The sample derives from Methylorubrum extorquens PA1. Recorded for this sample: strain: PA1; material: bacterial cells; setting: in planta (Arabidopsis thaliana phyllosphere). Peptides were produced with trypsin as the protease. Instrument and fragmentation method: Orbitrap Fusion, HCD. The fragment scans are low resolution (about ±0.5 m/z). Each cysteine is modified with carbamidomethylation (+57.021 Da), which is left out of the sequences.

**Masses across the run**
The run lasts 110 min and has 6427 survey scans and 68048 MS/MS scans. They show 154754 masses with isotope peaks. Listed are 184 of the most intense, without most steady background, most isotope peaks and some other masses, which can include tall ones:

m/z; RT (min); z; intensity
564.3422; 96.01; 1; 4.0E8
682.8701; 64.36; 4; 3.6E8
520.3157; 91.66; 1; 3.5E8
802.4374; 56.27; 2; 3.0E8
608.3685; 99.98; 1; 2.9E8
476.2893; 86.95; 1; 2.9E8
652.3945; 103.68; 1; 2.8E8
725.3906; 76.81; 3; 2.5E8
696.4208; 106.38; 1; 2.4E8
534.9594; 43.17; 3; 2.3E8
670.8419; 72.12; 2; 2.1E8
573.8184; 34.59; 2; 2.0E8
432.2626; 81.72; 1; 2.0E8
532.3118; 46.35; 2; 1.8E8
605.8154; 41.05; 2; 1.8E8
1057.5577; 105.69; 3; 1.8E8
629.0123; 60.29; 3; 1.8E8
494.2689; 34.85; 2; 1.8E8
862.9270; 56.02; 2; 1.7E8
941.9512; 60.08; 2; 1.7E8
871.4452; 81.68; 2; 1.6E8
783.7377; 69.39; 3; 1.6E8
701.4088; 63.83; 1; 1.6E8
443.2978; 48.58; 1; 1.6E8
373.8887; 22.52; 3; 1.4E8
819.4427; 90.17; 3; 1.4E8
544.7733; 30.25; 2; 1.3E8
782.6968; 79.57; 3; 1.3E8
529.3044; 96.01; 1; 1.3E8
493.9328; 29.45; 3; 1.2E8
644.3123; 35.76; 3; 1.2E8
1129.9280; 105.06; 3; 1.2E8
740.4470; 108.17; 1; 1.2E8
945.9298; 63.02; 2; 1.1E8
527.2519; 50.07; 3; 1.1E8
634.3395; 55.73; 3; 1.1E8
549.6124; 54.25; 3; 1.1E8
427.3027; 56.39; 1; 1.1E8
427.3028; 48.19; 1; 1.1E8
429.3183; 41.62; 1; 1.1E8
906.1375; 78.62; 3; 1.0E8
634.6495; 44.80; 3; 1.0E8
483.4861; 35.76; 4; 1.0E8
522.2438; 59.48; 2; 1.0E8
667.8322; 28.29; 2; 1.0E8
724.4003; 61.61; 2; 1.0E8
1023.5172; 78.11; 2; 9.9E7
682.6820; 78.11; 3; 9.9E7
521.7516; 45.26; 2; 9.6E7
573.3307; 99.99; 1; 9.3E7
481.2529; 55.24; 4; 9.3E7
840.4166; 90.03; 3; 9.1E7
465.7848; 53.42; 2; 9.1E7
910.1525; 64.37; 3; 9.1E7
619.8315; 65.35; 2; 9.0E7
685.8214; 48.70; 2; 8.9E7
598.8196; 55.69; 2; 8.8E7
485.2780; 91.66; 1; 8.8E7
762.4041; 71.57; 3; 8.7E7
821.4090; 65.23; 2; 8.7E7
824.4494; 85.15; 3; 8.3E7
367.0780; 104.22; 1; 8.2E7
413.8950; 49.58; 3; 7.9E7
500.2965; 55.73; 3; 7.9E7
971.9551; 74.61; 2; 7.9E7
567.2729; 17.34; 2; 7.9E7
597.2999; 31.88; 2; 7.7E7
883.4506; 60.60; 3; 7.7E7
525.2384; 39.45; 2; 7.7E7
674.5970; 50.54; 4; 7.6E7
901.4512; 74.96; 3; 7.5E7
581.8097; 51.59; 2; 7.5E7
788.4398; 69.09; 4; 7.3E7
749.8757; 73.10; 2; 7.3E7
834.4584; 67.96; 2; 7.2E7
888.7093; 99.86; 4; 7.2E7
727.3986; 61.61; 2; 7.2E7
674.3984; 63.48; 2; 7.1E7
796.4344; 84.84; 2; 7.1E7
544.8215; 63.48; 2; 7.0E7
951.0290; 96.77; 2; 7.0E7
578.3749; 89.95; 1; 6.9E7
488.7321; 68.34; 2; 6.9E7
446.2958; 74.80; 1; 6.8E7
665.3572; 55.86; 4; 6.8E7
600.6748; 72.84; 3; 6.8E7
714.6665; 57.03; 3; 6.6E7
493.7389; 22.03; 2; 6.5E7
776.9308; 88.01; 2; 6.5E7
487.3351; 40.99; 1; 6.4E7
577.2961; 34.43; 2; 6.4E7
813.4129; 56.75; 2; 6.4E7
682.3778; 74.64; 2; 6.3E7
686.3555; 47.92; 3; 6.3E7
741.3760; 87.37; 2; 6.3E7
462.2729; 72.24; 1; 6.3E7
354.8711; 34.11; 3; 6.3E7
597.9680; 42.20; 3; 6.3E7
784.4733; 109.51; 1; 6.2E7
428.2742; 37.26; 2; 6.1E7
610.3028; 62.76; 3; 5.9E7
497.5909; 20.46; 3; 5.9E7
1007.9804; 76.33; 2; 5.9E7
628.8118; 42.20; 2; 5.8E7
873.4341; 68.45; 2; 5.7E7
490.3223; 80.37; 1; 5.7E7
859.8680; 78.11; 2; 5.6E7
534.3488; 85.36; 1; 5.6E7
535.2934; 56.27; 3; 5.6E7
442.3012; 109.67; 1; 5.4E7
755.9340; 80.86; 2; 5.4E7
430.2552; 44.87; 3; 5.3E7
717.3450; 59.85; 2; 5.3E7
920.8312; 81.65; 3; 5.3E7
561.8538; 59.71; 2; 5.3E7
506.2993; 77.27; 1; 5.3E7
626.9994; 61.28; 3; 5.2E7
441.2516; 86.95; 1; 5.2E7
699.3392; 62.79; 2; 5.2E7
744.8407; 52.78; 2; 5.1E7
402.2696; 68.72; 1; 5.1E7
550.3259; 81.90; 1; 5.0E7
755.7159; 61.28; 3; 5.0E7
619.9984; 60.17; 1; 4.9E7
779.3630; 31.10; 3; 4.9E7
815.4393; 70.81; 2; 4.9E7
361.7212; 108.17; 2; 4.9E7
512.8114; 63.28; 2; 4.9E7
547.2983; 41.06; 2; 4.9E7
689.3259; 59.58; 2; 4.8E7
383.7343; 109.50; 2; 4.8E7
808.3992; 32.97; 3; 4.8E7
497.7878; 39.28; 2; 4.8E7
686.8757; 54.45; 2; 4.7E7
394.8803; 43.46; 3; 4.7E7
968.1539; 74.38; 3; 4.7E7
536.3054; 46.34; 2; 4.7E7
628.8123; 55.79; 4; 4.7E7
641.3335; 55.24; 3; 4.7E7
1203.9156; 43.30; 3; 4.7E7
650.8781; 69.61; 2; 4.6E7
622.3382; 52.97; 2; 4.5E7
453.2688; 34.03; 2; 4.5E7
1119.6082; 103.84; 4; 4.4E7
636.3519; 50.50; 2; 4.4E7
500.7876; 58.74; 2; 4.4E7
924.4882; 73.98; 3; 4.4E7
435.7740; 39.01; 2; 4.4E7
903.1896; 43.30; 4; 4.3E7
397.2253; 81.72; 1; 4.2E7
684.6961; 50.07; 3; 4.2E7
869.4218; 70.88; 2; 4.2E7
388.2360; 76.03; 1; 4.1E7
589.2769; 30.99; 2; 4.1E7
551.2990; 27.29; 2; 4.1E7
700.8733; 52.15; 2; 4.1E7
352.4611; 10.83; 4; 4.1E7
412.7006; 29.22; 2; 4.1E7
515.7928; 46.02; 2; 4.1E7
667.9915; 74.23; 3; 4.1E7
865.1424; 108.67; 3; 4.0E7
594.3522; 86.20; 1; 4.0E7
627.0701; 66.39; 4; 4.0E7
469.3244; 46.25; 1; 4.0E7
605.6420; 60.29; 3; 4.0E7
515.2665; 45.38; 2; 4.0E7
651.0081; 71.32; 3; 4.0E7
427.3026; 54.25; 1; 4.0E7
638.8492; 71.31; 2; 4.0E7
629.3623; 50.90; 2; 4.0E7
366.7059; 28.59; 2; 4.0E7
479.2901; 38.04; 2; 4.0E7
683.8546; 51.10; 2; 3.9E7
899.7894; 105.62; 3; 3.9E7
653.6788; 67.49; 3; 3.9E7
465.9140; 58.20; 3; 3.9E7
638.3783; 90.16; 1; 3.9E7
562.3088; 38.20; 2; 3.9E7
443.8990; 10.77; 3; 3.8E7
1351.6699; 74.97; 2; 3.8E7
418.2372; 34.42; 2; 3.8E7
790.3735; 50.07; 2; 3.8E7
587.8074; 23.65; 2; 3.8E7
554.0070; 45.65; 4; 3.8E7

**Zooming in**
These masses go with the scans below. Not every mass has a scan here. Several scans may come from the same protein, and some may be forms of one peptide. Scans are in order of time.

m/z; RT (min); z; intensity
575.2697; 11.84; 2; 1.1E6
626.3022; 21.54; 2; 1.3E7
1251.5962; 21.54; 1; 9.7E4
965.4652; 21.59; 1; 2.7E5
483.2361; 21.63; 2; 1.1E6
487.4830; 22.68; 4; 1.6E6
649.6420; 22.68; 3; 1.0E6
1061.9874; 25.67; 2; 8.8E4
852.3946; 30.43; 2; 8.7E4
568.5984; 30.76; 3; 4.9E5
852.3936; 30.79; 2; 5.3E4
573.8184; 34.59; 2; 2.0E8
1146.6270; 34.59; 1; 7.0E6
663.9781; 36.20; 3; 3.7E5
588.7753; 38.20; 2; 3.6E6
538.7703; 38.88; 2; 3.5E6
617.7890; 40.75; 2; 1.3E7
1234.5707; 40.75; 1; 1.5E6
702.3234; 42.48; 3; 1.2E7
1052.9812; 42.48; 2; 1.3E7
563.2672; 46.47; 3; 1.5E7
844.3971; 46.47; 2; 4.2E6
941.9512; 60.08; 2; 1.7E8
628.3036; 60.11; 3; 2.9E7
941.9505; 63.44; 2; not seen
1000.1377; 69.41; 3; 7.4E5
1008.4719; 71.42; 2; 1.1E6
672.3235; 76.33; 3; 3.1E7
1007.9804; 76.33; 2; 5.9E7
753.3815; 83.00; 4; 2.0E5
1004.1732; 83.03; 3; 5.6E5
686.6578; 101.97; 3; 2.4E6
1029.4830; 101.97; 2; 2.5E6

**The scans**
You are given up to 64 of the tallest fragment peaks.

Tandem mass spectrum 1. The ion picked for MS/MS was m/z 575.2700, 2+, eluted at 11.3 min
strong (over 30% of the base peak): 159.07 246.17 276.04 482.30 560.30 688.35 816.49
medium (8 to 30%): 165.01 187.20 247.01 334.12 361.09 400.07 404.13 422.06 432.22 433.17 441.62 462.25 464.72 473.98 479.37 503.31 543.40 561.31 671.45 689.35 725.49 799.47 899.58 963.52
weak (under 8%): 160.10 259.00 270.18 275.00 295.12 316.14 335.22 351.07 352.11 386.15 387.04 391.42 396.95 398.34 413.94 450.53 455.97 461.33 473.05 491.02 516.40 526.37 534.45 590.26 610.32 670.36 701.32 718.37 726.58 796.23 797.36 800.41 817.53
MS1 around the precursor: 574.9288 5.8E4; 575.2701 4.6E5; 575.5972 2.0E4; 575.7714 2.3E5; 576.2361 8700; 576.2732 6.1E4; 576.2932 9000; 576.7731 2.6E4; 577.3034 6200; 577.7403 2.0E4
What it could be:
1. SVM[Oxidation]QQGAADAR (almost certain, 99%)
Protein: Granule-associated protein (gap, A0A1S1P557, Methylorubrum extorquens)
Peak identities: 246.17 [y_2+]; 361.09 [y_3+]; 432.22 [y_4+]; 503.31 [y_5+]; 560.30 [y_6+]; 688.35 [y_7+]; 816.49 [y_8+]; 963.52 [y_9+]; 482.30 [y_9++]; 187.20 [b_2+]; 334.12 [b_3+]; 462.25 [b_4+]; 590.26 [b_5+]; 718.37 [b_7+]; 670.36 [y_7-H2O+]; 799.47 [y_8-NH3+]; 316.14 [b_3-H2O+]; 701.32 [b_7-NH3+]; 159.07 [a_2+]; 561.31 [y_6+ 13C]; 689.35 [y_7+ 13C]; 800.41 [y_8-NH3+ 13C]; 817.53 [y_8+ 13C]

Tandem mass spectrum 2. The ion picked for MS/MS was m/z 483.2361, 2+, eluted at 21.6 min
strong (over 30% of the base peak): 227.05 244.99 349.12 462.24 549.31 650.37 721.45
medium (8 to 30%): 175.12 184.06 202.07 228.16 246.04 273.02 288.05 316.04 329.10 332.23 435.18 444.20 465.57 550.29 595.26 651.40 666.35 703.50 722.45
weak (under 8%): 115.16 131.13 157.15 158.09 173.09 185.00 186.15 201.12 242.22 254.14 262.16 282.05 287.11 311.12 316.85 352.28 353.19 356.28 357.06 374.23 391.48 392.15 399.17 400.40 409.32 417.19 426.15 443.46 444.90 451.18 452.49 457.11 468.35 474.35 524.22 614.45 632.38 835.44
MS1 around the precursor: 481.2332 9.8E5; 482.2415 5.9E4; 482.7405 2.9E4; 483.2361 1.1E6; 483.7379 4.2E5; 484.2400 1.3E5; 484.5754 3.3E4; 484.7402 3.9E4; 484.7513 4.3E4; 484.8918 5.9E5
What it could be:
1. [Carbamyl]-SNATSISSR (highly likely, 90%)
Protein: Granule-associated protein (gap, A0A1S1P557, Methylorubrum extorquens)
Peak identities: 175.12 [y_1+]; 262.16 [y_2+]; 349.12 [y_3+]; 462.24 [y_4+]; 549.31 [y_5+]; 650.37 [y_6+]; 721.45 [y_7+]; 835.44 [y_8+]; 131.13 [b_1+]; 244.99 [b_2+]; 316.04 [b_3+]; 417.19 [b_4+]; 157.15 [y_1-H2O+]; 158.09 [y_1-NH3+]; 332.23 [y_3-NH3+]; 444.20 [y_4-H2O+]; 632.38 [y_6-H2O+]; 227.05 [b_2-H2O+]; 399.17 [b_4-H2O+]; 288.05 [a_3+]; 550.29 [y_5+ 13C]; 651.40 [y_6+ 13C]; 722.45 [y_7+ 13C]

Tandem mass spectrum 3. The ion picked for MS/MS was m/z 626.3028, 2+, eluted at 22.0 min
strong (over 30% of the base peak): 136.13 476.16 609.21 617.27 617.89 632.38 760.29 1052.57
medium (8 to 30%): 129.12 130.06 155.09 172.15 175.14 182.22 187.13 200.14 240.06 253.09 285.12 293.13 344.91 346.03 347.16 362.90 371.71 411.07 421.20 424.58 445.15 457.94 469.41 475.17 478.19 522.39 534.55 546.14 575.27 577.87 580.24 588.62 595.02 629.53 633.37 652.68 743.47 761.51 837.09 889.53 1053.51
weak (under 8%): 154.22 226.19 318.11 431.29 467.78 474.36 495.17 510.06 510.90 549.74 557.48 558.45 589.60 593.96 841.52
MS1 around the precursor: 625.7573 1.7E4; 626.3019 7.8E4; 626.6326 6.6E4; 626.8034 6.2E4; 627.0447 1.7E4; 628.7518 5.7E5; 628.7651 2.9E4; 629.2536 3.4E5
What it could be:
1. QAYEQGVETAR (almost certain, 99%)
Protein: Granule-associated protein (gap, A0A1S1P557, Methylorubrum extorquens)
Peak identities: 175.14 [y_1+]; 476.16 [y_4+]; 575.27 [y_5+]; 632.38 [y_6+]; 760.29 [y_7+]; 889.53 [y_8+]; 445.15 [y_8++]; 1052.57 [y_9+]; 200.14 [b_2+]; 362.90 [b_3+]; 346.03 [b_3-NH3+]; 474.36 [b_4-H2O+]; 475.17 [b_4-NH3+]; 172.15 [a_2+]; 617.27 [precursor-H2O++]; 136.13 [imm Y]; 633.37 [y_6+ 13C]; 1053.51 [y_9+ 13C]

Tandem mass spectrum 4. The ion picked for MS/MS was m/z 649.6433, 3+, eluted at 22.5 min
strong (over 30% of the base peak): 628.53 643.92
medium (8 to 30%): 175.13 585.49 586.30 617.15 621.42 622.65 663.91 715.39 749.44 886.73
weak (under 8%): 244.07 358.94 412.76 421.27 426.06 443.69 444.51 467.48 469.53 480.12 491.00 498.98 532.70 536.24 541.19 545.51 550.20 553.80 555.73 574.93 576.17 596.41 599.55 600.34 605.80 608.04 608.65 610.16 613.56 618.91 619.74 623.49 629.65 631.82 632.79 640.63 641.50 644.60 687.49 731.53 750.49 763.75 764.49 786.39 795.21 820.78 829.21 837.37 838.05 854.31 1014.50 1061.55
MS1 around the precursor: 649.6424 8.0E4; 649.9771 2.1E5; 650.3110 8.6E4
What it could be:
1. SRDVQEAM[Oxidation]QHQAEFVR (almost certain, 99%)
Protein: Granule-associated protein (gap, A0A1S1P557, Methylorubrum extorquens)
Peak identities: 175.13 [y_1+]; 421.27 [y_3+]; 621.42 [y_5+]; 749.44 [y_6+]; 1014.50 [y_8+]; 617.15 [y_10++]; 715.39 [b_6+]; 786.39 [b_7+]; 1061.55 [b_9+]; 663.91 [b_11++]; 837.37 [b_14++]; 886.73 [b_15++ or y_7+]; 643.92 [precursor-H2O+++]; 750.49 [y_6+ 13C]

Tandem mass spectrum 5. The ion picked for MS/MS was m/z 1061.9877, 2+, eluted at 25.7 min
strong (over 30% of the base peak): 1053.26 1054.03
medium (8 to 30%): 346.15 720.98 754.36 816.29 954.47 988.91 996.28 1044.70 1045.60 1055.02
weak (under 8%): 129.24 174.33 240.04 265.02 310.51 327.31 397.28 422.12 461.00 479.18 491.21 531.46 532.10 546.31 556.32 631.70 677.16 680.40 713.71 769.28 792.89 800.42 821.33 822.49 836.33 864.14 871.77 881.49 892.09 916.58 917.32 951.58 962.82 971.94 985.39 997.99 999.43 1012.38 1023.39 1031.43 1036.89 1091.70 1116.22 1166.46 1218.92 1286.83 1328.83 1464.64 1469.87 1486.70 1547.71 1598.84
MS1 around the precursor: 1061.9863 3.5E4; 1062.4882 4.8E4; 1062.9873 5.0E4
What it could be:
1. QAYEQGVETARENAN[Deamidated]DAQK (about even, 60%)
2. QAYEQGVETAREN[Deamidated]ANDAQK (less likely, 10%)
3. other (less likely, 30%)
The peaks do not settle the modification site.
Protein: Granule-associated protein (gap, A0A1S1P557, Methylorubrum extorquens), if the peptide is right
Peak identities under the best match: 461.00 [y_4+]; 816.29 [y_15++]; 997.99 [y_18++]; 677.16 [b_6+]; 1547.71 [b_14+]; 1486.70 [y_14-NH3+]; 346.15 [y_3+ or b_3-NH3+]; 988.91 [b_18++ or y_18-H2O++]; 1053.26 [precursor-H2O++]

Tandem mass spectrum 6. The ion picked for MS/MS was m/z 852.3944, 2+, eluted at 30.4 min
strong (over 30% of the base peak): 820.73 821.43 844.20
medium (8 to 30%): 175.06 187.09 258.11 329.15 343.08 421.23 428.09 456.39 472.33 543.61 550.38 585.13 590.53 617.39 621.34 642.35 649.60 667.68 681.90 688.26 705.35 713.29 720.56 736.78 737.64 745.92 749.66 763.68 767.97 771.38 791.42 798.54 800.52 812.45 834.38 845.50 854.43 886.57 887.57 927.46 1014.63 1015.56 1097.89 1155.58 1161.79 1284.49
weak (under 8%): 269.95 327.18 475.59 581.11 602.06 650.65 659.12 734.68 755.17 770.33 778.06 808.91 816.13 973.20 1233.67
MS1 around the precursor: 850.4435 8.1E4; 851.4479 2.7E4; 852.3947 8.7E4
Relative to scan 4, this peptide measures about 243.13 Da lighter. Shared peaks include scan 4's y_3+, y_5+ and y_8+. Shifted by that mass: that scan's b_6+ to 472.33 (b_4+ here).
What it could be:
1. DVQEAM[Oxidation]QHQAEFVR (almost certain, 99%)
Protein: Granule-associated protein (gap, A0A1S1P557, Methylorubrum extorquens)
Peak identities: 421.23 [y_3+]; 550.38 [y_4+]; 621.34 [y_5+]; 886.57 [y_7+]; 1014.63 [y_8+]; 1161.79 [y_9+]; 472.33 [b_4+]; 642.35 [b_11++]; 800.52 [b_7-H2O+]; 927.46 [a_8+]; 1015.56 [y_8+ 13C]

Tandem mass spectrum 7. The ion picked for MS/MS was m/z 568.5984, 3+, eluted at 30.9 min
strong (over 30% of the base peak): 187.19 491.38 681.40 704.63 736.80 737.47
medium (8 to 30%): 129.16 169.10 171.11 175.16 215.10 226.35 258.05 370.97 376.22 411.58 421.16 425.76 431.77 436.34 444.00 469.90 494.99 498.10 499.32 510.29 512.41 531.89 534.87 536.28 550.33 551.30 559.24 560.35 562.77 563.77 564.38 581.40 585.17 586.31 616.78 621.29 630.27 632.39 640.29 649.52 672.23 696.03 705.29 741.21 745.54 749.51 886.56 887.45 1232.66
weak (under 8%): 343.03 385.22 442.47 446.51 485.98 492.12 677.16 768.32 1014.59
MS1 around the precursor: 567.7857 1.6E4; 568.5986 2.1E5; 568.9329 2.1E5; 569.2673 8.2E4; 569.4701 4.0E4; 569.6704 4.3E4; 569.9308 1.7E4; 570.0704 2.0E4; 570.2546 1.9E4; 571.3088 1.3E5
Same neutral mass as scan 6, at another charge and at about the same time. Shared peaks include that scan's y_3+, y_4+, y_5+, y_7+ and y_8+.
What it could be:
1. DVQEAM[Oxidation]QHQAEFVR (almost certain, 99%)
Protein: Granule-associated protein (gap, A0A1S1P557, Methylorubrum extorquens)
Peak identities: 175.16 [y_1+]; 421.16 [y_3+]; 550.33 [y_4+]; 621.29 [y_5+]; 749.51 [y_6+]; 886.56 [y_7+]; 444.00 [y_7++]; 1014.59 [y_8+]; 581.40 [y_9++]; 1232.66 [y_10+]; 616.78 [y_10++]; 681.40 [y_11++]; 745.54 [y_12++]; 215.10 [b_2+]; 343.03 [b_3+]; 491.38 [y_12-H2O+++]; 187.19 [a_2+]; 672.23 [b_6-H2O+ or y_11-H2O++]; 562.77 [precursor-H2O+++]; 887.45 [y_7+ 13C]

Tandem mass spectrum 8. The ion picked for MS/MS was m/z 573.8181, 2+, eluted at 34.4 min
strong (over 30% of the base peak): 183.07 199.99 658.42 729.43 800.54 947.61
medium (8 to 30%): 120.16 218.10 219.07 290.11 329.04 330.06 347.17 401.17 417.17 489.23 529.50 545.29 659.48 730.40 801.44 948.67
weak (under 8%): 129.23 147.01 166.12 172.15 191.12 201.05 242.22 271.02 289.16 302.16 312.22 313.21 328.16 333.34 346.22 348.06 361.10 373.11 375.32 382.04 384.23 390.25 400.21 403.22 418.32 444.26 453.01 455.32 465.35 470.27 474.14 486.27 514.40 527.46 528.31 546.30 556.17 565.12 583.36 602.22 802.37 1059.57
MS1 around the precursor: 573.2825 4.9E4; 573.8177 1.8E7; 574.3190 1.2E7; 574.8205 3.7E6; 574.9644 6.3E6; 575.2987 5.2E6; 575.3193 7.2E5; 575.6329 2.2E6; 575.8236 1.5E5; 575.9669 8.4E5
What it could be:
1. AQFAAIQAQAK (almost certain, 99%)
Protein: Granule-associated protein (gap, A0A1S1P557, Methylorubrum extorquens)
Peak identities: 147.01 [y_1+]; 218.10 [y_2+]; 346.22 [y_3+]; 417.17 [y_4+]; 545.29 [y_5+]; 658.42 [y_6+]; 729.43 [y_7+]; 800.54 [y_8+]; 947.61 [y_9+]; 199.99 [b_2+]; 347.17 [b_3+]; 489.23 [b_5+]; 602.22 [b_6+]; 730.40 [b_7+]; 801.44 [b_8+]; 328.16 [y_3-H2O+]; 528.31 [y_5-NH3+]; 183.07 [b_2-NH3+]; 330.06 [b_3-NH3+]; 401.17 [b_4-NH3+]; 172.15 [a_2+]; 390.25 [a_4+]; 329.04 [b_3-H2O+ or y_3-NH3+]; 120.16 [imm F]; 546.30 [y_5+ 13C]; 659.48 [y_6+ 13C]; 802.37 [b_8+ 13C]; 948.67 [y_9+ 13C]

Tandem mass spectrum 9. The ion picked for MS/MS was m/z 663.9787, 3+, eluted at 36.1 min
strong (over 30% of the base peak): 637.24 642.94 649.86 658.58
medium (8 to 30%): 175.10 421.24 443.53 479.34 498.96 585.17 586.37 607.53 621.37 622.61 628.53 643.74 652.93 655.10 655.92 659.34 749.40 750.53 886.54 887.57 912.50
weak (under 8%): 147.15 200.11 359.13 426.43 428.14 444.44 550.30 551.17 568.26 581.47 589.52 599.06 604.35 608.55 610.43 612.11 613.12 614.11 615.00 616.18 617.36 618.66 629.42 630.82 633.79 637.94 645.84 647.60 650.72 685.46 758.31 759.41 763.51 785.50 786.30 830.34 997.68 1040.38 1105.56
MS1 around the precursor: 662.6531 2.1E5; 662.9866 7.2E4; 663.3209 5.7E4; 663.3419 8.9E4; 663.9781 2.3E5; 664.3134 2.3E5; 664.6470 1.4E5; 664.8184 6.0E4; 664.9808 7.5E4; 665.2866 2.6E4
What it could be: no reliable match

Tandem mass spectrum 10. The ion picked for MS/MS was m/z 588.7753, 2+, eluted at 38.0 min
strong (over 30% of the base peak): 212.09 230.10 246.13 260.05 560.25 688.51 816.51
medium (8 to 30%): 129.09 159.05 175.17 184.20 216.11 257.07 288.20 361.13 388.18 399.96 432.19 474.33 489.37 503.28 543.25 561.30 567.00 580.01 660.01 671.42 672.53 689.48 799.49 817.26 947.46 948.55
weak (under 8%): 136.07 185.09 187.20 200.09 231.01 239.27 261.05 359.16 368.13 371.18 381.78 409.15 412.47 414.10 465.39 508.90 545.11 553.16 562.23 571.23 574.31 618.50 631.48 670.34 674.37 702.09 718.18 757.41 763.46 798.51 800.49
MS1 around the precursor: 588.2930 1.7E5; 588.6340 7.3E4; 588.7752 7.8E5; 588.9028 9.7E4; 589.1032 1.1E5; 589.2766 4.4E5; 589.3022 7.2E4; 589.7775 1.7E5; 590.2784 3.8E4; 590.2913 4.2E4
Against scan 1, the neutral mass is about 27.01 Da heavier. Shared peaks include scan 1's y_2+, y_4+, y_5+, y_6+, y_7+ and y_8+.
What it could be:
1. [Carbamyl]-SVMQQGAADAR (highly likely, 85%)
2. other (less likely, 15%)
Protein: Granule-associated protein (gap, A0A1S1P557, Methylorubrum extorquens)
Peak identities: 175.17 [y_1+]; 246.13 [y_2+]; 432.19 [y_4+]; 503.28 [y_5+]; 560.25 [y_6+]; 688.51 [y_7+]; 816.51 [y_8+]; 947.46 [y_9+]; 474.33 [y_9++]; 230.10 [b_2+]; 674.37 [b_6+]; 543.25 [y_6-NH3+]; 670.34 [y_7-H2O+]; 212.09 [b_2-H2O+]; 361.13 [b_3+ or y_3+]; 580.01 [precursor-H2O++]; 561.30 [y_6+ 13C]; 689.48 [y_7+ 13C]; 948.55 [y_9+ 13C]

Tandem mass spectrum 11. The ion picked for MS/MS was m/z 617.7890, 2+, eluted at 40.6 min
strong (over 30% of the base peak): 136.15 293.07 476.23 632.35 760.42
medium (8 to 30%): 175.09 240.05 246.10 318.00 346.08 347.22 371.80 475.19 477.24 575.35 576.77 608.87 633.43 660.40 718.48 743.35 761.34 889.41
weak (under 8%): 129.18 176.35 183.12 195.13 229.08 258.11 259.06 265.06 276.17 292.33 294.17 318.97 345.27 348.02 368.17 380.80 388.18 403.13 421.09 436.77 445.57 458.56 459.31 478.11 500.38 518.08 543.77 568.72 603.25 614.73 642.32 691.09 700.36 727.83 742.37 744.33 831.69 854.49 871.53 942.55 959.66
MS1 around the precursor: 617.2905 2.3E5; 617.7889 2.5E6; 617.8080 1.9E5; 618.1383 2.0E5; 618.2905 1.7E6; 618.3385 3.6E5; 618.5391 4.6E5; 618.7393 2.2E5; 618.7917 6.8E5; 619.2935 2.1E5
Relative to scan 3, the neutral mass is about 17.03 Da lighter. The peaks in common include scan 3's y_1+, y_4+, y_5+, y_6+, y_7+ and y_8+. Shifted by that mass: scan 3's b_2+ to 183.12, b_3+ to 346.08.
What it could be:
1. [Gln->pyro-Glu]-QAYEQGVETAR (almost certain, 99%)
Protein: Granule-associated protein (gap, A0A1S1P557, Methylorubrum extorquens)
Peak identities: 175.09 [y_1+]; 246.10 [y_2+]; 347.22 [y_3+]; 476.23 [y_4+]; 575.35 [y_5+]; 632.35 [y_6+]; 760.42 [y_7+]; 380.80 [y_7++]; 889.41 [y_8+]; 183.12 [b_2+]; 346.08 [b_3+]; 475.19 [b_4+]; 603.25 [b_5+]; 660.40 [b_6+]; 229.08 [y_2-NH3+]; 459.31 [y_4-NH3+]; 743.35 [y_7-NH3+]; 371.80 [y_7-H2O++]; 642.32 [b_6-H2O+]; 608.87 [precursor-H2O++]; 136.15 [imm Y]; 477.24 [y_4+ 13C]; 633.43 [y_6+ 13C]; 744.33 [y_7-NH3+ 13C]; 761.34 [y_7+ 13C]

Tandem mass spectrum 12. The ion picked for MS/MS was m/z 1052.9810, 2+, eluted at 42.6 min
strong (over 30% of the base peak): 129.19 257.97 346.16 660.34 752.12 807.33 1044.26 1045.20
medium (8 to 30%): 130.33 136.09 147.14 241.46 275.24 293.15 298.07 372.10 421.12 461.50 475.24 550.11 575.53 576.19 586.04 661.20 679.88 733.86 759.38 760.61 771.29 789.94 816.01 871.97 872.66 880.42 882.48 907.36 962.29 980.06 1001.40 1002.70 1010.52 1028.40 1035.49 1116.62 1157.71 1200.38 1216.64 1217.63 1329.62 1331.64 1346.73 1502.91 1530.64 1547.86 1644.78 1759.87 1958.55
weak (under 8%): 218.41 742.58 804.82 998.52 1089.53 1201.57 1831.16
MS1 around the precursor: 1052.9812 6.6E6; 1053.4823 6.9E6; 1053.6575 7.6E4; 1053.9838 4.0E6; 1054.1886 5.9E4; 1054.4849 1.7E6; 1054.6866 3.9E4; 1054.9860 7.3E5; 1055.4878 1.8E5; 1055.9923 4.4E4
Relative to scan 11, the neutral mass is about 870.38 Da heavier. Shared peaks include scan 11's b_3+, b_4+ and b_6+. Moved by the same mass, divided by the ion's charge: scan 11's y_2+ to 1116.62 (y_10+ here), y_3+ to 1217.63 (y_11+ here), y_4+ to 1346.73 (y_12+ here), y_6+ to 1502.91 (y_14+ here), y_7++ to 816.01 (y_15++ here).
What it could be:
1. [Gln->pyro-Glu]-QAYEQGVETARENANDAQK (almost certain, 99%)
Protein: Granule-associated protein (gap, A0A1S1P557, Methylorubrum extorquens)
Peak identities: 147.14 [y_1+]; 275.24 [y_2+]; 760.61 [y_7+]; 1116.62 [y_10+]; 1217.63 [y_11+]; 1346.73 [y_12+]; 1502.91 [y_14+]; 752.12 [y_14++]; 816.01 [y_15++]; 1759.87 [y_16+]; 962.29 [y_17++]; 346.16 [b_3+]; 475.24 [b_4+]; 660.34 [b_6+]; 759.38 [b_7+]; 1216.64 [b_11+]; 1530.64 [b_14+]; 1644.78 [b_15+]; 980.06 [b_18++]; 129.19 [y_1-H2O+]; 1329.62 [y_12-NH3+]; 880.42 [y_16++ or b_16++]; 1044.26 [precursor-H2O++]; 136.09 [imm Y]; 661.20 [b_6+ 13C]

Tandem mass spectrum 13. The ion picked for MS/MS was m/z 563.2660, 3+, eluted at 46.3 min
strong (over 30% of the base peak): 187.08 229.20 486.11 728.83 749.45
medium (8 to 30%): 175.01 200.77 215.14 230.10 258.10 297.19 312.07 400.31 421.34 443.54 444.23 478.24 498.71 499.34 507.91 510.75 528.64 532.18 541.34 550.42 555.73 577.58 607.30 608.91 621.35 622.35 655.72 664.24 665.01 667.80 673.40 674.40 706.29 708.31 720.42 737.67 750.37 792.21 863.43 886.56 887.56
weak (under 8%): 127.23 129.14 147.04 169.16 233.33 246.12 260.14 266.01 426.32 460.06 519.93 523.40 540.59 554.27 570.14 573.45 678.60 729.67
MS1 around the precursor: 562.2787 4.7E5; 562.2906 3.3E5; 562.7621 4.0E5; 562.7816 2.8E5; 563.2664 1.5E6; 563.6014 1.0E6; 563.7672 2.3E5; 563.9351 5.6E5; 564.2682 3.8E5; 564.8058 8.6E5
Compared with scan 7, this peptide measures about 16.00 Da lighter. The peaks in common include scan 7's b_2+, y_3+, y_4+, y_5+, y_6+ and y_7+. Shifted by that mass, divided by the ion's charge: scan 7's y_9++ to 573.45, y_10++ to 608.91, y_11++ to 673.40, y_12++ to 737.67.
What it could be:
1. DVQEAMQHQAEFVR (almost certain, 99%)
Protein: Granule-associated protein (gap, A0A1S1P557, Methylorubrum extorquens)
Peak identities: 421.34 [y_3+]; 550.42 [y_4+]; 621.35 [y_5+]; 749.45 [y_6+]; 886.56 [y_7+]; 507.91 [y_8++]; 573.45 [y_9++]; 608.91 [y_10++]; 673.40 [y_11++]; 737.67 [y_12++]; 215.14 [b_2+]; 187.08 [a_2+]; 444.23 [a_4+ or y_7++]; 622.35 [y_5+ 13C]; 750.37 [y_6+ 13C]; 887.56 [y_7+ 13C]

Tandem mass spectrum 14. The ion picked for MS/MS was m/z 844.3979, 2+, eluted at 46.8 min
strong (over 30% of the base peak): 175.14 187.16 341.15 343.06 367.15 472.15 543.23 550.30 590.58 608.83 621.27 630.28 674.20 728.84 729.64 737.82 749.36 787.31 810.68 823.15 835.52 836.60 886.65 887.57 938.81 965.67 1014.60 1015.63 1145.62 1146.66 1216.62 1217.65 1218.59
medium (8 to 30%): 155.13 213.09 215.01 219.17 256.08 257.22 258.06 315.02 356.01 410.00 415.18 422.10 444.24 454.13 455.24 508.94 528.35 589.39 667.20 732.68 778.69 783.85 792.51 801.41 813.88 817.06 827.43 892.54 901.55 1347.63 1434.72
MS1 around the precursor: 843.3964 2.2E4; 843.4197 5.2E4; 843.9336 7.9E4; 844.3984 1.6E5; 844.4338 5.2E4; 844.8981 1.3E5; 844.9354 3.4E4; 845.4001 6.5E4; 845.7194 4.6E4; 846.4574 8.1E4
The same neutral mass as scan 13, in a different charge state and at about the same time. Recurring here: scan 13's b_2+, y_4+, y_5+, y_6+, y_10++ and y_12++.
What it could be:
1. DVQEAMQHQAEFVR (almost certain, 99%)
Protein: Granule-associated protein (gap, A0A1S1P557, Methylorubrum extorquens)
Peak identities: 175.14 [y_1+]; 550.30 [y_4+]; 621.27 [y_5+]; 749.36 [y_6+]; 1014.60 [y_8+]; 1145.62 [y_9+]; 1216.62 [y_10+]; 608.83 [y_10++]; 737.82 [y_12++]; 215.01 [b_2+]; 343.06 [b_3+]; 472.15 [b_4+]; 543.23 [b_5+]; 674.20 [b_6+]; 256.08 [y_2-H2O+]; 257.22 [y_2-NH3+]; 454.13 [b_4-H2O+]; 187.16 [a_2+]; 315.02 [a_3+]; 444.24 [a_4+]; 835.52 [precursor-H2O++]; 1217.65 [y_10+ 13C]

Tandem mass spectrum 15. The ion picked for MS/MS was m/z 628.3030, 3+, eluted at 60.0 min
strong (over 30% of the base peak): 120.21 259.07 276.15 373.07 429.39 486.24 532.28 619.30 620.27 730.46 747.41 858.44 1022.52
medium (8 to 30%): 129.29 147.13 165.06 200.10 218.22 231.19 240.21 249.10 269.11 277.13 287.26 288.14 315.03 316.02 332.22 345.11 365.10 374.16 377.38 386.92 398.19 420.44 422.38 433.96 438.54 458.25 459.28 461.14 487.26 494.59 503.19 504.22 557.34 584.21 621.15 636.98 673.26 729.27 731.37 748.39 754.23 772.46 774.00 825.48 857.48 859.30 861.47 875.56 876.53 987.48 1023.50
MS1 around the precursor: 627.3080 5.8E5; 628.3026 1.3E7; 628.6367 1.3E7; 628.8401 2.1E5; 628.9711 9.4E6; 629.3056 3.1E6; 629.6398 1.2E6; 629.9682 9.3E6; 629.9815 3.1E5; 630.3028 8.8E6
What it could be:
1. EFGGLAQSAFQQSAENAK (almost certain, 99%)
Protein: Granule-associated protein (gap, A0A1S1P557, Methylorubrum extorquens)
Peak identities: 147.13 [y_1+]; 218.22 [y_2+]; 332.22 [y_3+]; 461.14 [y_4+]; 231.19 [y_4++]; 532.28 [y_5+]; 619.30 [y_6+]; 747.41 [y_7+]; 875.56 [y_8+]; 1022.52 [y_9+]; 504.22 [b_5+]; 861.47 [b_9+]; 858.44 [y_8-NH3+]; 259.07 [b_2-H2O+]; 373.07 [b_4-H2O+]; 486.24 [b_5-H2O+]; 422.38 [b_9-H2O++]; 249.10 [a_2+]; 120.21 [imm F]; 374.16 [b_4-H2O+ 13C]; 620.27 [y_6+ 13C]; 748.39 [y_7+ 13C]; 859.30 [y_8-NH3+ 13C]; 1023.50 [y_9+ 13C]

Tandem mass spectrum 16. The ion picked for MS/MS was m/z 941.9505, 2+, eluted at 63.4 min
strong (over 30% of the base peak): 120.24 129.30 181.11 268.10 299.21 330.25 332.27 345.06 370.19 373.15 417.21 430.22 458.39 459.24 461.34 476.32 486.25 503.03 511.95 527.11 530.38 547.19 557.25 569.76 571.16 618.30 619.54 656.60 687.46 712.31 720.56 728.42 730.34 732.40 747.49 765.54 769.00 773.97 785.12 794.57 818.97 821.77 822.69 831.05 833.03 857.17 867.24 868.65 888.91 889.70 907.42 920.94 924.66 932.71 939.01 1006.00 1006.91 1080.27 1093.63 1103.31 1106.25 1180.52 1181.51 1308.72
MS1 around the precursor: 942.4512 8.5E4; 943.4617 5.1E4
Same neutral mass as scan 15, in a different charge state, but 3 min later. The peaks in common include that scan's y_3+, y_4+, y_6+ and y_7+.
What it could be:
1. EFGGLAQSAFQQSAENAK (highly likely, 90%)
Protein: Granule-associated protein (gap, A0A1S1P557, Methylorubrum extorquens)
Peak identities: 332.27 [y_3+]; 461.34 [y_4+]; 619.54 [y_6+]; 747.49 [y_7+]; 511.95 [y_9++]; 1093.63 [y_10+]; 1180.52 [y_11+]; 1308.72 [y_12+]; 120.24 [imm F]; 1181.51 [y_11+ 13C]

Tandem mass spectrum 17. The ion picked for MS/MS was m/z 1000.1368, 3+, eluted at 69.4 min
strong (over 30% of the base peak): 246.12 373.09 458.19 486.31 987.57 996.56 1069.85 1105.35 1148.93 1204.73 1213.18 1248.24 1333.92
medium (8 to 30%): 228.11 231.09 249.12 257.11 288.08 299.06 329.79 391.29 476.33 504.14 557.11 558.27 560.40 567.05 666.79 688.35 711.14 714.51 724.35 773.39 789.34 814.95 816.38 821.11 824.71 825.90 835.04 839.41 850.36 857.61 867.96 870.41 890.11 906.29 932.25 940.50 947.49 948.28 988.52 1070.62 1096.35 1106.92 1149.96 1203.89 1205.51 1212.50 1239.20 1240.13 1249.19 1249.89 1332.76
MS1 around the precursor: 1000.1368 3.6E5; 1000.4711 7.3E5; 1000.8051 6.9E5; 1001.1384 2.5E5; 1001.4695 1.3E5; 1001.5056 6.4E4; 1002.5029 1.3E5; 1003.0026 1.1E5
Relative to scan 10, the neutral mass is about 1821.85 Da heavier. The peaks in common include scan 10's y_2+, y_6+, y_7+, y_8+ and y_9+.
What it could be:
1. EFGGLAQSAFQQSAEN[Deamidated]AKSVMQQGAADAR (highly likely, 95%)
Protein: Granule-associated protein (gap, A0A1S1P557, Methylorubrum extorquens)
Peak identities: 246.12 [y_2+]; 560.40 [y_6+]; 688.35 [y_7+]; 816.38 [y_8+]; 947.49 [y_9+]; 1332.76 [y_13+]; 724.35 [y_14++]; 789.34 [y_15++]; 824.71 [y_16++]; 867.96 [y_17++]; 932.25 [y_18++]; 1069.85 [y_20++]; 1105.35 [y_21++]; 1148.93 [y_22++]; 1212.50 [y_23++]; 1248.24 [y_24++]; 870.41 [y_25+++]; 391.29 [b_4+]; 504.14 [b_5+]; 228.11 [y_2-H2O+]; 373.09 [b_4-H2O+]; 773.39 [b_8-NH3+]; 249.12 [a_2+]; 476.33 [a_5+]; 486.31 [b_5-H2O+ or y_5-NH3+]

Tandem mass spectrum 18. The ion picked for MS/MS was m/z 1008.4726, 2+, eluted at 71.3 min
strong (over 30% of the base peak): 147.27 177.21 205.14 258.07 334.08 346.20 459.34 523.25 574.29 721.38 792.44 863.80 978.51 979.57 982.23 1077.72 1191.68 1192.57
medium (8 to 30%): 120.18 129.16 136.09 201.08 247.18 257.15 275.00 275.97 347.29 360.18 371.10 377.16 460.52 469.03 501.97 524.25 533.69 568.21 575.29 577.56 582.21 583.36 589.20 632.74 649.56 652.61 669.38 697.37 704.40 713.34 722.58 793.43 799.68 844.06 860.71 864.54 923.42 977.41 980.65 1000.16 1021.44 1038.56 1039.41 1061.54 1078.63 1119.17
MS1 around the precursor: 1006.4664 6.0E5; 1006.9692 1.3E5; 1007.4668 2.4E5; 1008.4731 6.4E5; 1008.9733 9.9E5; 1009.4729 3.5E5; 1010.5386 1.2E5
What it could be:
1. GFEYAEQNVN[Deamidated]AAFDLAQK (more likely than not, 75%)
2. GFEYAEQN[Deamidated]VNAAFDLAQK (less likely, 10%)
The peaks do not settle the modification site.
Protein: Granule-associated protein (gap, A0A1S1P557, Methylorubrum extorquens)
Peak identities under the best match: 147.27 [y_1+]; 275.00 [y_2+]; 346.20 [y_3+]; 459.34 [y_4+]; 574.29 [y_5+]; 721.38 [y_6+]; 792.44 [y_7+]; 978.51 [y_9+]; 1077.72 [y_10+]; 1191.68 [y_11+]; 205.14 [b_2+]; 334.08 [b_3+]; 568.21 [b_5+]; 697.37 [b_6+]; 1038.56 [b_9+]; 129.16 [y_1-H2O+]; 257.15 [y_2-H2O+]; 704.40 [y_6-NH3+]; 1021.44 [b_9-NH3+]; 177.21 [a_2+]; 669.38 [a_6+]; 120.18 [imm F]; 136.09 [imm Y]; 575.29 [y_5+ 13C]; 1078.63 [y_10+ 13C]

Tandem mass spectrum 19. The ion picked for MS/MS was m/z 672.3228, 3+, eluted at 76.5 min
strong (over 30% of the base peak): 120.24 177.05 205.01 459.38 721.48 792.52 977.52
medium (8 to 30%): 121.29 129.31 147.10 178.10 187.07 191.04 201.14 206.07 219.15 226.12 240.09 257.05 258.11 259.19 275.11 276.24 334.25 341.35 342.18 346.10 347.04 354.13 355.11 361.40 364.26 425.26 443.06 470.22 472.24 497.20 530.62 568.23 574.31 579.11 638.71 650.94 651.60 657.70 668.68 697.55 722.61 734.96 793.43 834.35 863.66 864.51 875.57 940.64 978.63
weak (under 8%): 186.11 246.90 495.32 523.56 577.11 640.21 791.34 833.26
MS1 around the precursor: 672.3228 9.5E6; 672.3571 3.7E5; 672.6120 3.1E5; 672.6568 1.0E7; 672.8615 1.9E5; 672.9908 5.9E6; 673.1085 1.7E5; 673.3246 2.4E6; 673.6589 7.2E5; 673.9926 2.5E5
What it could be:
1. GFEYAEQNVNAAFDLAQK (almost certain, 99%)
Protein: Granule-associated protein (gap, A0A1S1P557, Methylorubrum extorquens)
Peak identities: 147.10 [y_1+]; 275.11 [y_2+]; 346.10 [y_3+]; 459.38 [y_4+]; 574.31 [y_5+]; 361.40 [y_6++]; 792.52 [y_7+]; 863.66 [y_8+]; 977.52 [y_9+]; 205.01 [b_2+]; 334.25 [b_3+]; 497.20 [b_4+]; 568.23 [b_5+]; 577.11 [b_10++]; 187.07 [b_2-H2O+]; 177.05 [a_2+]; 721.48 [y_6+ or b_13++]; 120.24 [imm F]; 793.43 [y_7+ 13C]; 864.51 [y_8+ 13C]

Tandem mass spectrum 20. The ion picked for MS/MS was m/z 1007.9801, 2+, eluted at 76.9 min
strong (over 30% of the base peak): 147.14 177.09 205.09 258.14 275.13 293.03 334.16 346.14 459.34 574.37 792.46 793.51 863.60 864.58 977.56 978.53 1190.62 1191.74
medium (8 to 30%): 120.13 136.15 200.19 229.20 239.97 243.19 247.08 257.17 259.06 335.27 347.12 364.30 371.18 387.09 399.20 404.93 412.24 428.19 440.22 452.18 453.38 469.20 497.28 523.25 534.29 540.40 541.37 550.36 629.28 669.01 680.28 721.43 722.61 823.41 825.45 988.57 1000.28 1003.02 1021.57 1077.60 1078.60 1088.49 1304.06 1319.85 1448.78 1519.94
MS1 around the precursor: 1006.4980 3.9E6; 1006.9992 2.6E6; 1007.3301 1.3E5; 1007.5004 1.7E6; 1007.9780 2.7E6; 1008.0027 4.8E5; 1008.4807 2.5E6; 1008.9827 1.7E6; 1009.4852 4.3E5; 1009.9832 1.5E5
The same neutral mass as scan 19, in a different charge state and at about the same time. Recurring here: scan 19's y_1+, y_2+, y_3+, y_4+, y_5+, y_7+, y_8+ and y_9+.
What it could be:
1. GFEYAEQNVNAAFDLAQK (almost certain, 99%)
Protein: Granule-associated protein (gap, A0A1S1P557, Methylorubrum extorquens)
Peak identities: 147.14 [y_1+]; 275.13 [y_2+]; 346.14 [y_3+]; 459.34 [y_4+]; 574.37 [y_5+]; 721.43 [y_6+]; 792.46 [y_7+]; 863.60 [y_8+]; 977.56 [y_9+]; 1190.62 [y_11+]; 205.09 [b_2+]; 334.16 [b_3+]; 497.28 [b_4+]; 825.45 [b_7+]; 257.17 [y_2-H2O+]; 258.14 [y_2-NH3+]; 550.36 [b_5-H2O+]; 680.28 [b_6-NH3+]; 177.09 [a_2+]; 469.20 [a_4+]; 120.13 [imm F]; 136.15 [imm Y]; 722.61 [y_6+ 13C]; 793.51 [y_7+ 13C]

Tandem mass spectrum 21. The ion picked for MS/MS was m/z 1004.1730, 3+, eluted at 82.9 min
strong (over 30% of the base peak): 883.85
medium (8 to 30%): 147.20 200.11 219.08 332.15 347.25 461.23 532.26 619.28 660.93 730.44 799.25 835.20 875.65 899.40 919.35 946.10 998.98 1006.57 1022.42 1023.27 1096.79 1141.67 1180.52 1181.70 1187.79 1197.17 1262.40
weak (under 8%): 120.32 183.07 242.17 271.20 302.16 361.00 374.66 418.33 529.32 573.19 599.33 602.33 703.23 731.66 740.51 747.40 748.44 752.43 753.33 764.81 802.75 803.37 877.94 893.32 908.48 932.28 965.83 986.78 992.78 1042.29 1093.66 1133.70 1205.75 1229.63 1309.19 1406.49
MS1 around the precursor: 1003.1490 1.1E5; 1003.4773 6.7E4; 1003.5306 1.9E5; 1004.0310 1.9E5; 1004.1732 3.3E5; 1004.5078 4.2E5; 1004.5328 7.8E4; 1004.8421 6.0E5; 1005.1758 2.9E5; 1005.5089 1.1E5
Compared with scan 15, this peptide measures about 1127.61 Da heavier. Shared peaks include scan 15's y_1+, y_3+, y_4+, y_5+, y_6+, y_7+ and y_9+.
What it could be:
1. AQFAAIQAQAKEFGGLAQSAFQQSAENAK (almost certain, 99%)
Protein: Granule-associated protein (gap, A0A1S1P557, Methylorubrum extorquens)
Peak identities: 147.20 [y_1+]; 332.15 [y_3+]; 461.23 [y_4+]; 532.26 [y_5+]; 619.28 [y_6+]; 747.40 [y_7+]; 1022.42 [y_9+]; 1093.66 [y_10+]; 1180.52 [y_11+]; 1406.49 [y_27++]; 200.11 [b_2+]; 347.25 [b_3+]; 418.33 [b_4+]; 602.33 [b_6+]; 730.44 [b_7+]; 1096.79 [y_21-H2O++]; 183.07 [b_2-NH3+]; 1187.79 [b_23-H2O++]; 1229.63 [a_12+]; 1023.27 [y_9+ 13C]

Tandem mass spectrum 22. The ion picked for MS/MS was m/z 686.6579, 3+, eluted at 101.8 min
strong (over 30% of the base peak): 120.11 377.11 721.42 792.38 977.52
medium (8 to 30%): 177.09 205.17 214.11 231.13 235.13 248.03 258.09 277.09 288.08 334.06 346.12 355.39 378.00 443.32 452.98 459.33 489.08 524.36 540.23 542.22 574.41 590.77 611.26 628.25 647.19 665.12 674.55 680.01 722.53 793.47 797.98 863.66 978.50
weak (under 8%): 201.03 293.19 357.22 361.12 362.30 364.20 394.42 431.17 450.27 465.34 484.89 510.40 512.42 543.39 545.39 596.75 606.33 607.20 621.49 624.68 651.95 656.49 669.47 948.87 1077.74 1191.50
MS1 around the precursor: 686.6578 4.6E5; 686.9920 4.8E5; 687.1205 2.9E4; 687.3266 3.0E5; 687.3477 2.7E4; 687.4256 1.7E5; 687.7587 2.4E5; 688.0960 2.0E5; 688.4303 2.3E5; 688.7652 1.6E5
Compared with scan 19, this peptide measures about 43.01 Da heavier. The peaks in common include that scan's y_3+, y_4+, y_5+, y_6++, y_7+, y_8+ and y_9+. Shifted by that mass: that scan's b_2+ to 248.03, b_3+ to 377.11, b_4+ to 540.23, b_5+ to 611.26.
What it could be:
1. [Carbamyl]-GFEYAEQNVNAAFDLAQK (highly likely, 85%)
2. other (less likely, 15%)
Protein: Granule-associated protein (gap, A0A1S1P557, Methylorubrum extorquens)
Peak identities: 346.12 [y_3+]; 459.33 [y_4+]; 574.41 [y_5+]; 721.42 [y_6+]; 361.12 [y_6++]; 792.38 [y_7+]; 863.66 [y_8+]; 977.52 [y_9+]; 489.08 [y_9++]; 248.03 [b_2+]; 377.11 [b_3+]; 540.23 [b_4+]; 611.26 [b_5+]; 669.47 [b_12++]; 258.09 [y_2-NH3+]; 120.11 [imm F]; 378.00 [b_3+ 13C]; 722.53 [y_6+ 13C]; 793.47 [y_7+ 13C]; 978.50 [y_9+ 13C]

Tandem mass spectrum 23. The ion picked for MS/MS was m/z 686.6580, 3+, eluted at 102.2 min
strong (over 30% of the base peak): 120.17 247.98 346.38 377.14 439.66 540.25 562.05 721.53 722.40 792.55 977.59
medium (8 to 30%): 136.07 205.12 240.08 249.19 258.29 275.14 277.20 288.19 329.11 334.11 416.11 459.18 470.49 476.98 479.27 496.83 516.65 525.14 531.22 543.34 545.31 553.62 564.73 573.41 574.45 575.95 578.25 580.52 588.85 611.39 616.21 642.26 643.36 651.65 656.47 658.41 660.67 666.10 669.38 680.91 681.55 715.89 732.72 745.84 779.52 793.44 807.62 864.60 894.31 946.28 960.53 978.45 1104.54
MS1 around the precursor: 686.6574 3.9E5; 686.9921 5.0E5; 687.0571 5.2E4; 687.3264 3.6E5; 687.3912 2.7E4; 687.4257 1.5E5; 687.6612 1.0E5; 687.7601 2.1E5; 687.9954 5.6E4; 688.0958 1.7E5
Same precursor as scan 22 and at about the same time. Recurring here: that scan's b_4+, b_5+, b_12++, y_3+, y_5+, y_6+, y_7+ and y_9+.
What it could be:
1. [Carbamyl]-GFEYAEQNVNAAFDLAQK (highly likely, 90%)
Protein: Granule-associated protein (gap, A0A1S1P557, Methylorubrum extorquens)
Peak identities: 275.14 [y_2+]; 346.38 [y_3+]; 574.45 [y_5+]; 721.53 [y_6+]; 792.55 [y_7+]; 977.59 [y_9+]; 377.14 [b_3+]; 540.25 [b_4+]; 611.39 [b_5+]; 669.38 [b_12++]; 258.29 [y_2-NH3+]; 960.53 [y_9-NH3+]; 680.91 [precursor-H2O+++]; 120.17 [imm F]; 136.07 [imm Y]; 793.44 [y_7+ 13C]; 978.45 [y_9+ 13C]

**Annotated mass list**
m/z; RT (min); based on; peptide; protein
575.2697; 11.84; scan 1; SVM[Oxidation]QQGAADAR; gap
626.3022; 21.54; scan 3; QAYEQGVETAR; gap
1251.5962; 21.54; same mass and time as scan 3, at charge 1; QAYEQGVETAR; gap
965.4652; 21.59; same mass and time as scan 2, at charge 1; [Carbamyl]-SNATSISSR; gap
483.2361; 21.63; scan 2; [Carbamyl]-SNATSISSR; gap
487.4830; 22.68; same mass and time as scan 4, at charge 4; SRDVQEAM[Oxidation]QHQAEFVR; gap
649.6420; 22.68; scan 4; SRDVQEAM[Oxidation]QHQAEFVR; gap
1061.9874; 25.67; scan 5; QAYEQGVETARENAN[Deamidated]DAQK (uncertain); gap, if the peptide is right
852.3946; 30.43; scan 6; DVQEAM[Oxidation]QHQAEFVR; gap
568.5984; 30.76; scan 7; DVQEAM[Oxidation]QHQAEFVR; gap
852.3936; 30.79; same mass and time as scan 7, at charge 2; DVQEAM[Oxidation]QHQAEFVR; gap
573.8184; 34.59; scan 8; AQFAAIQAQAK; gap
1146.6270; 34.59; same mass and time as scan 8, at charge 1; AQFAAIQAQAK; gap
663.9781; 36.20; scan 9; unknown; -
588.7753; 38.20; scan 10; [Carbamyl]-SVMQQGAADAR; gap
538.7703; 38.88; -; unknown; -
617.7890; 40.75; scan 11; [Gln->pyro-Glu]-QAYEQGVETAR; gap
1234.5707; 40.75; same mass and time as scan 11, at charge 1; [Gln->pyro-Glu]-QAYEQGVETAR; gap
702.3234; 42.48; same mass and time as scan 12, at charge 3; [Gln->pyro-Glu]-QAYEQGVETARENANDAQK; gap
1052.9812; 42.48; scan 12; [Gln->pyro-Glu]-QAYEQGVETARENANDAQK; gap
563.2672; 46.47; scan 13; DVQEAMQHQAEFVR; gap
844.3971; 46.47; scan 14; DVQEAMQHQAEFVR; gap
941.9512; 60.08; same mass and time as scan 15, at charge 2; EFGGLAQSAFQQSAENAK; gap
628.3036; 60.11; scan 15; EFGGLAQSAFQQSAENAK; gap
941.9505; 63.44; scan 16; EFGGLAQSAFQQSAENAK; gap
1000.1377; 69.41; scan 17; EFGGLAQSAFQQSAEN[Deamidated]AKSVMQQGAADAR; gap
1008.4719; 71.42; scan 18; GFEYAEQNVN[Deamidated]AAFDLAQK (site uncertain); gap
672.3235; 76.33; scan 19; GFEYAEQNVNAAFDLAQK; gap
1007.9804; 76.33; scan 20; GFEYAEQNVNAAFDLAQK; gap
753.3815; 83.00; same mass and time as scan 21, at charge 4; AQFAAIQAQAKEFGGLAQSAFQQSAENAK; gap
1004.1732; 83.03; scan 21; AQFAAIQAQAKEFGGLAQSAFQQSAENAK; gap
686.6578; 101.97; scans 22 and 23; [Carbamyl]-GFEYAEQNVNAAFDLAQK; gap
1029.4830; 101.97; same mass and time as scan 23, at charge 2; [Carbamyl]-GFEYAEQNVNAAFDLAQK; gap

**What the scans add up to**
- Scans 1, 2, 3, 4, 6, 7, 8, 10, 11, 12, 13, 14, 15, 16, 17, 18, 19, 20, 21, 22 and 23: 11 peptides of Granule-associated protein (gap, A0A1S1P557, Methylorubrum extorquens). These scans cover residues 51-77 and 81-155 of its 158 residues. Scan 5 may belong here too.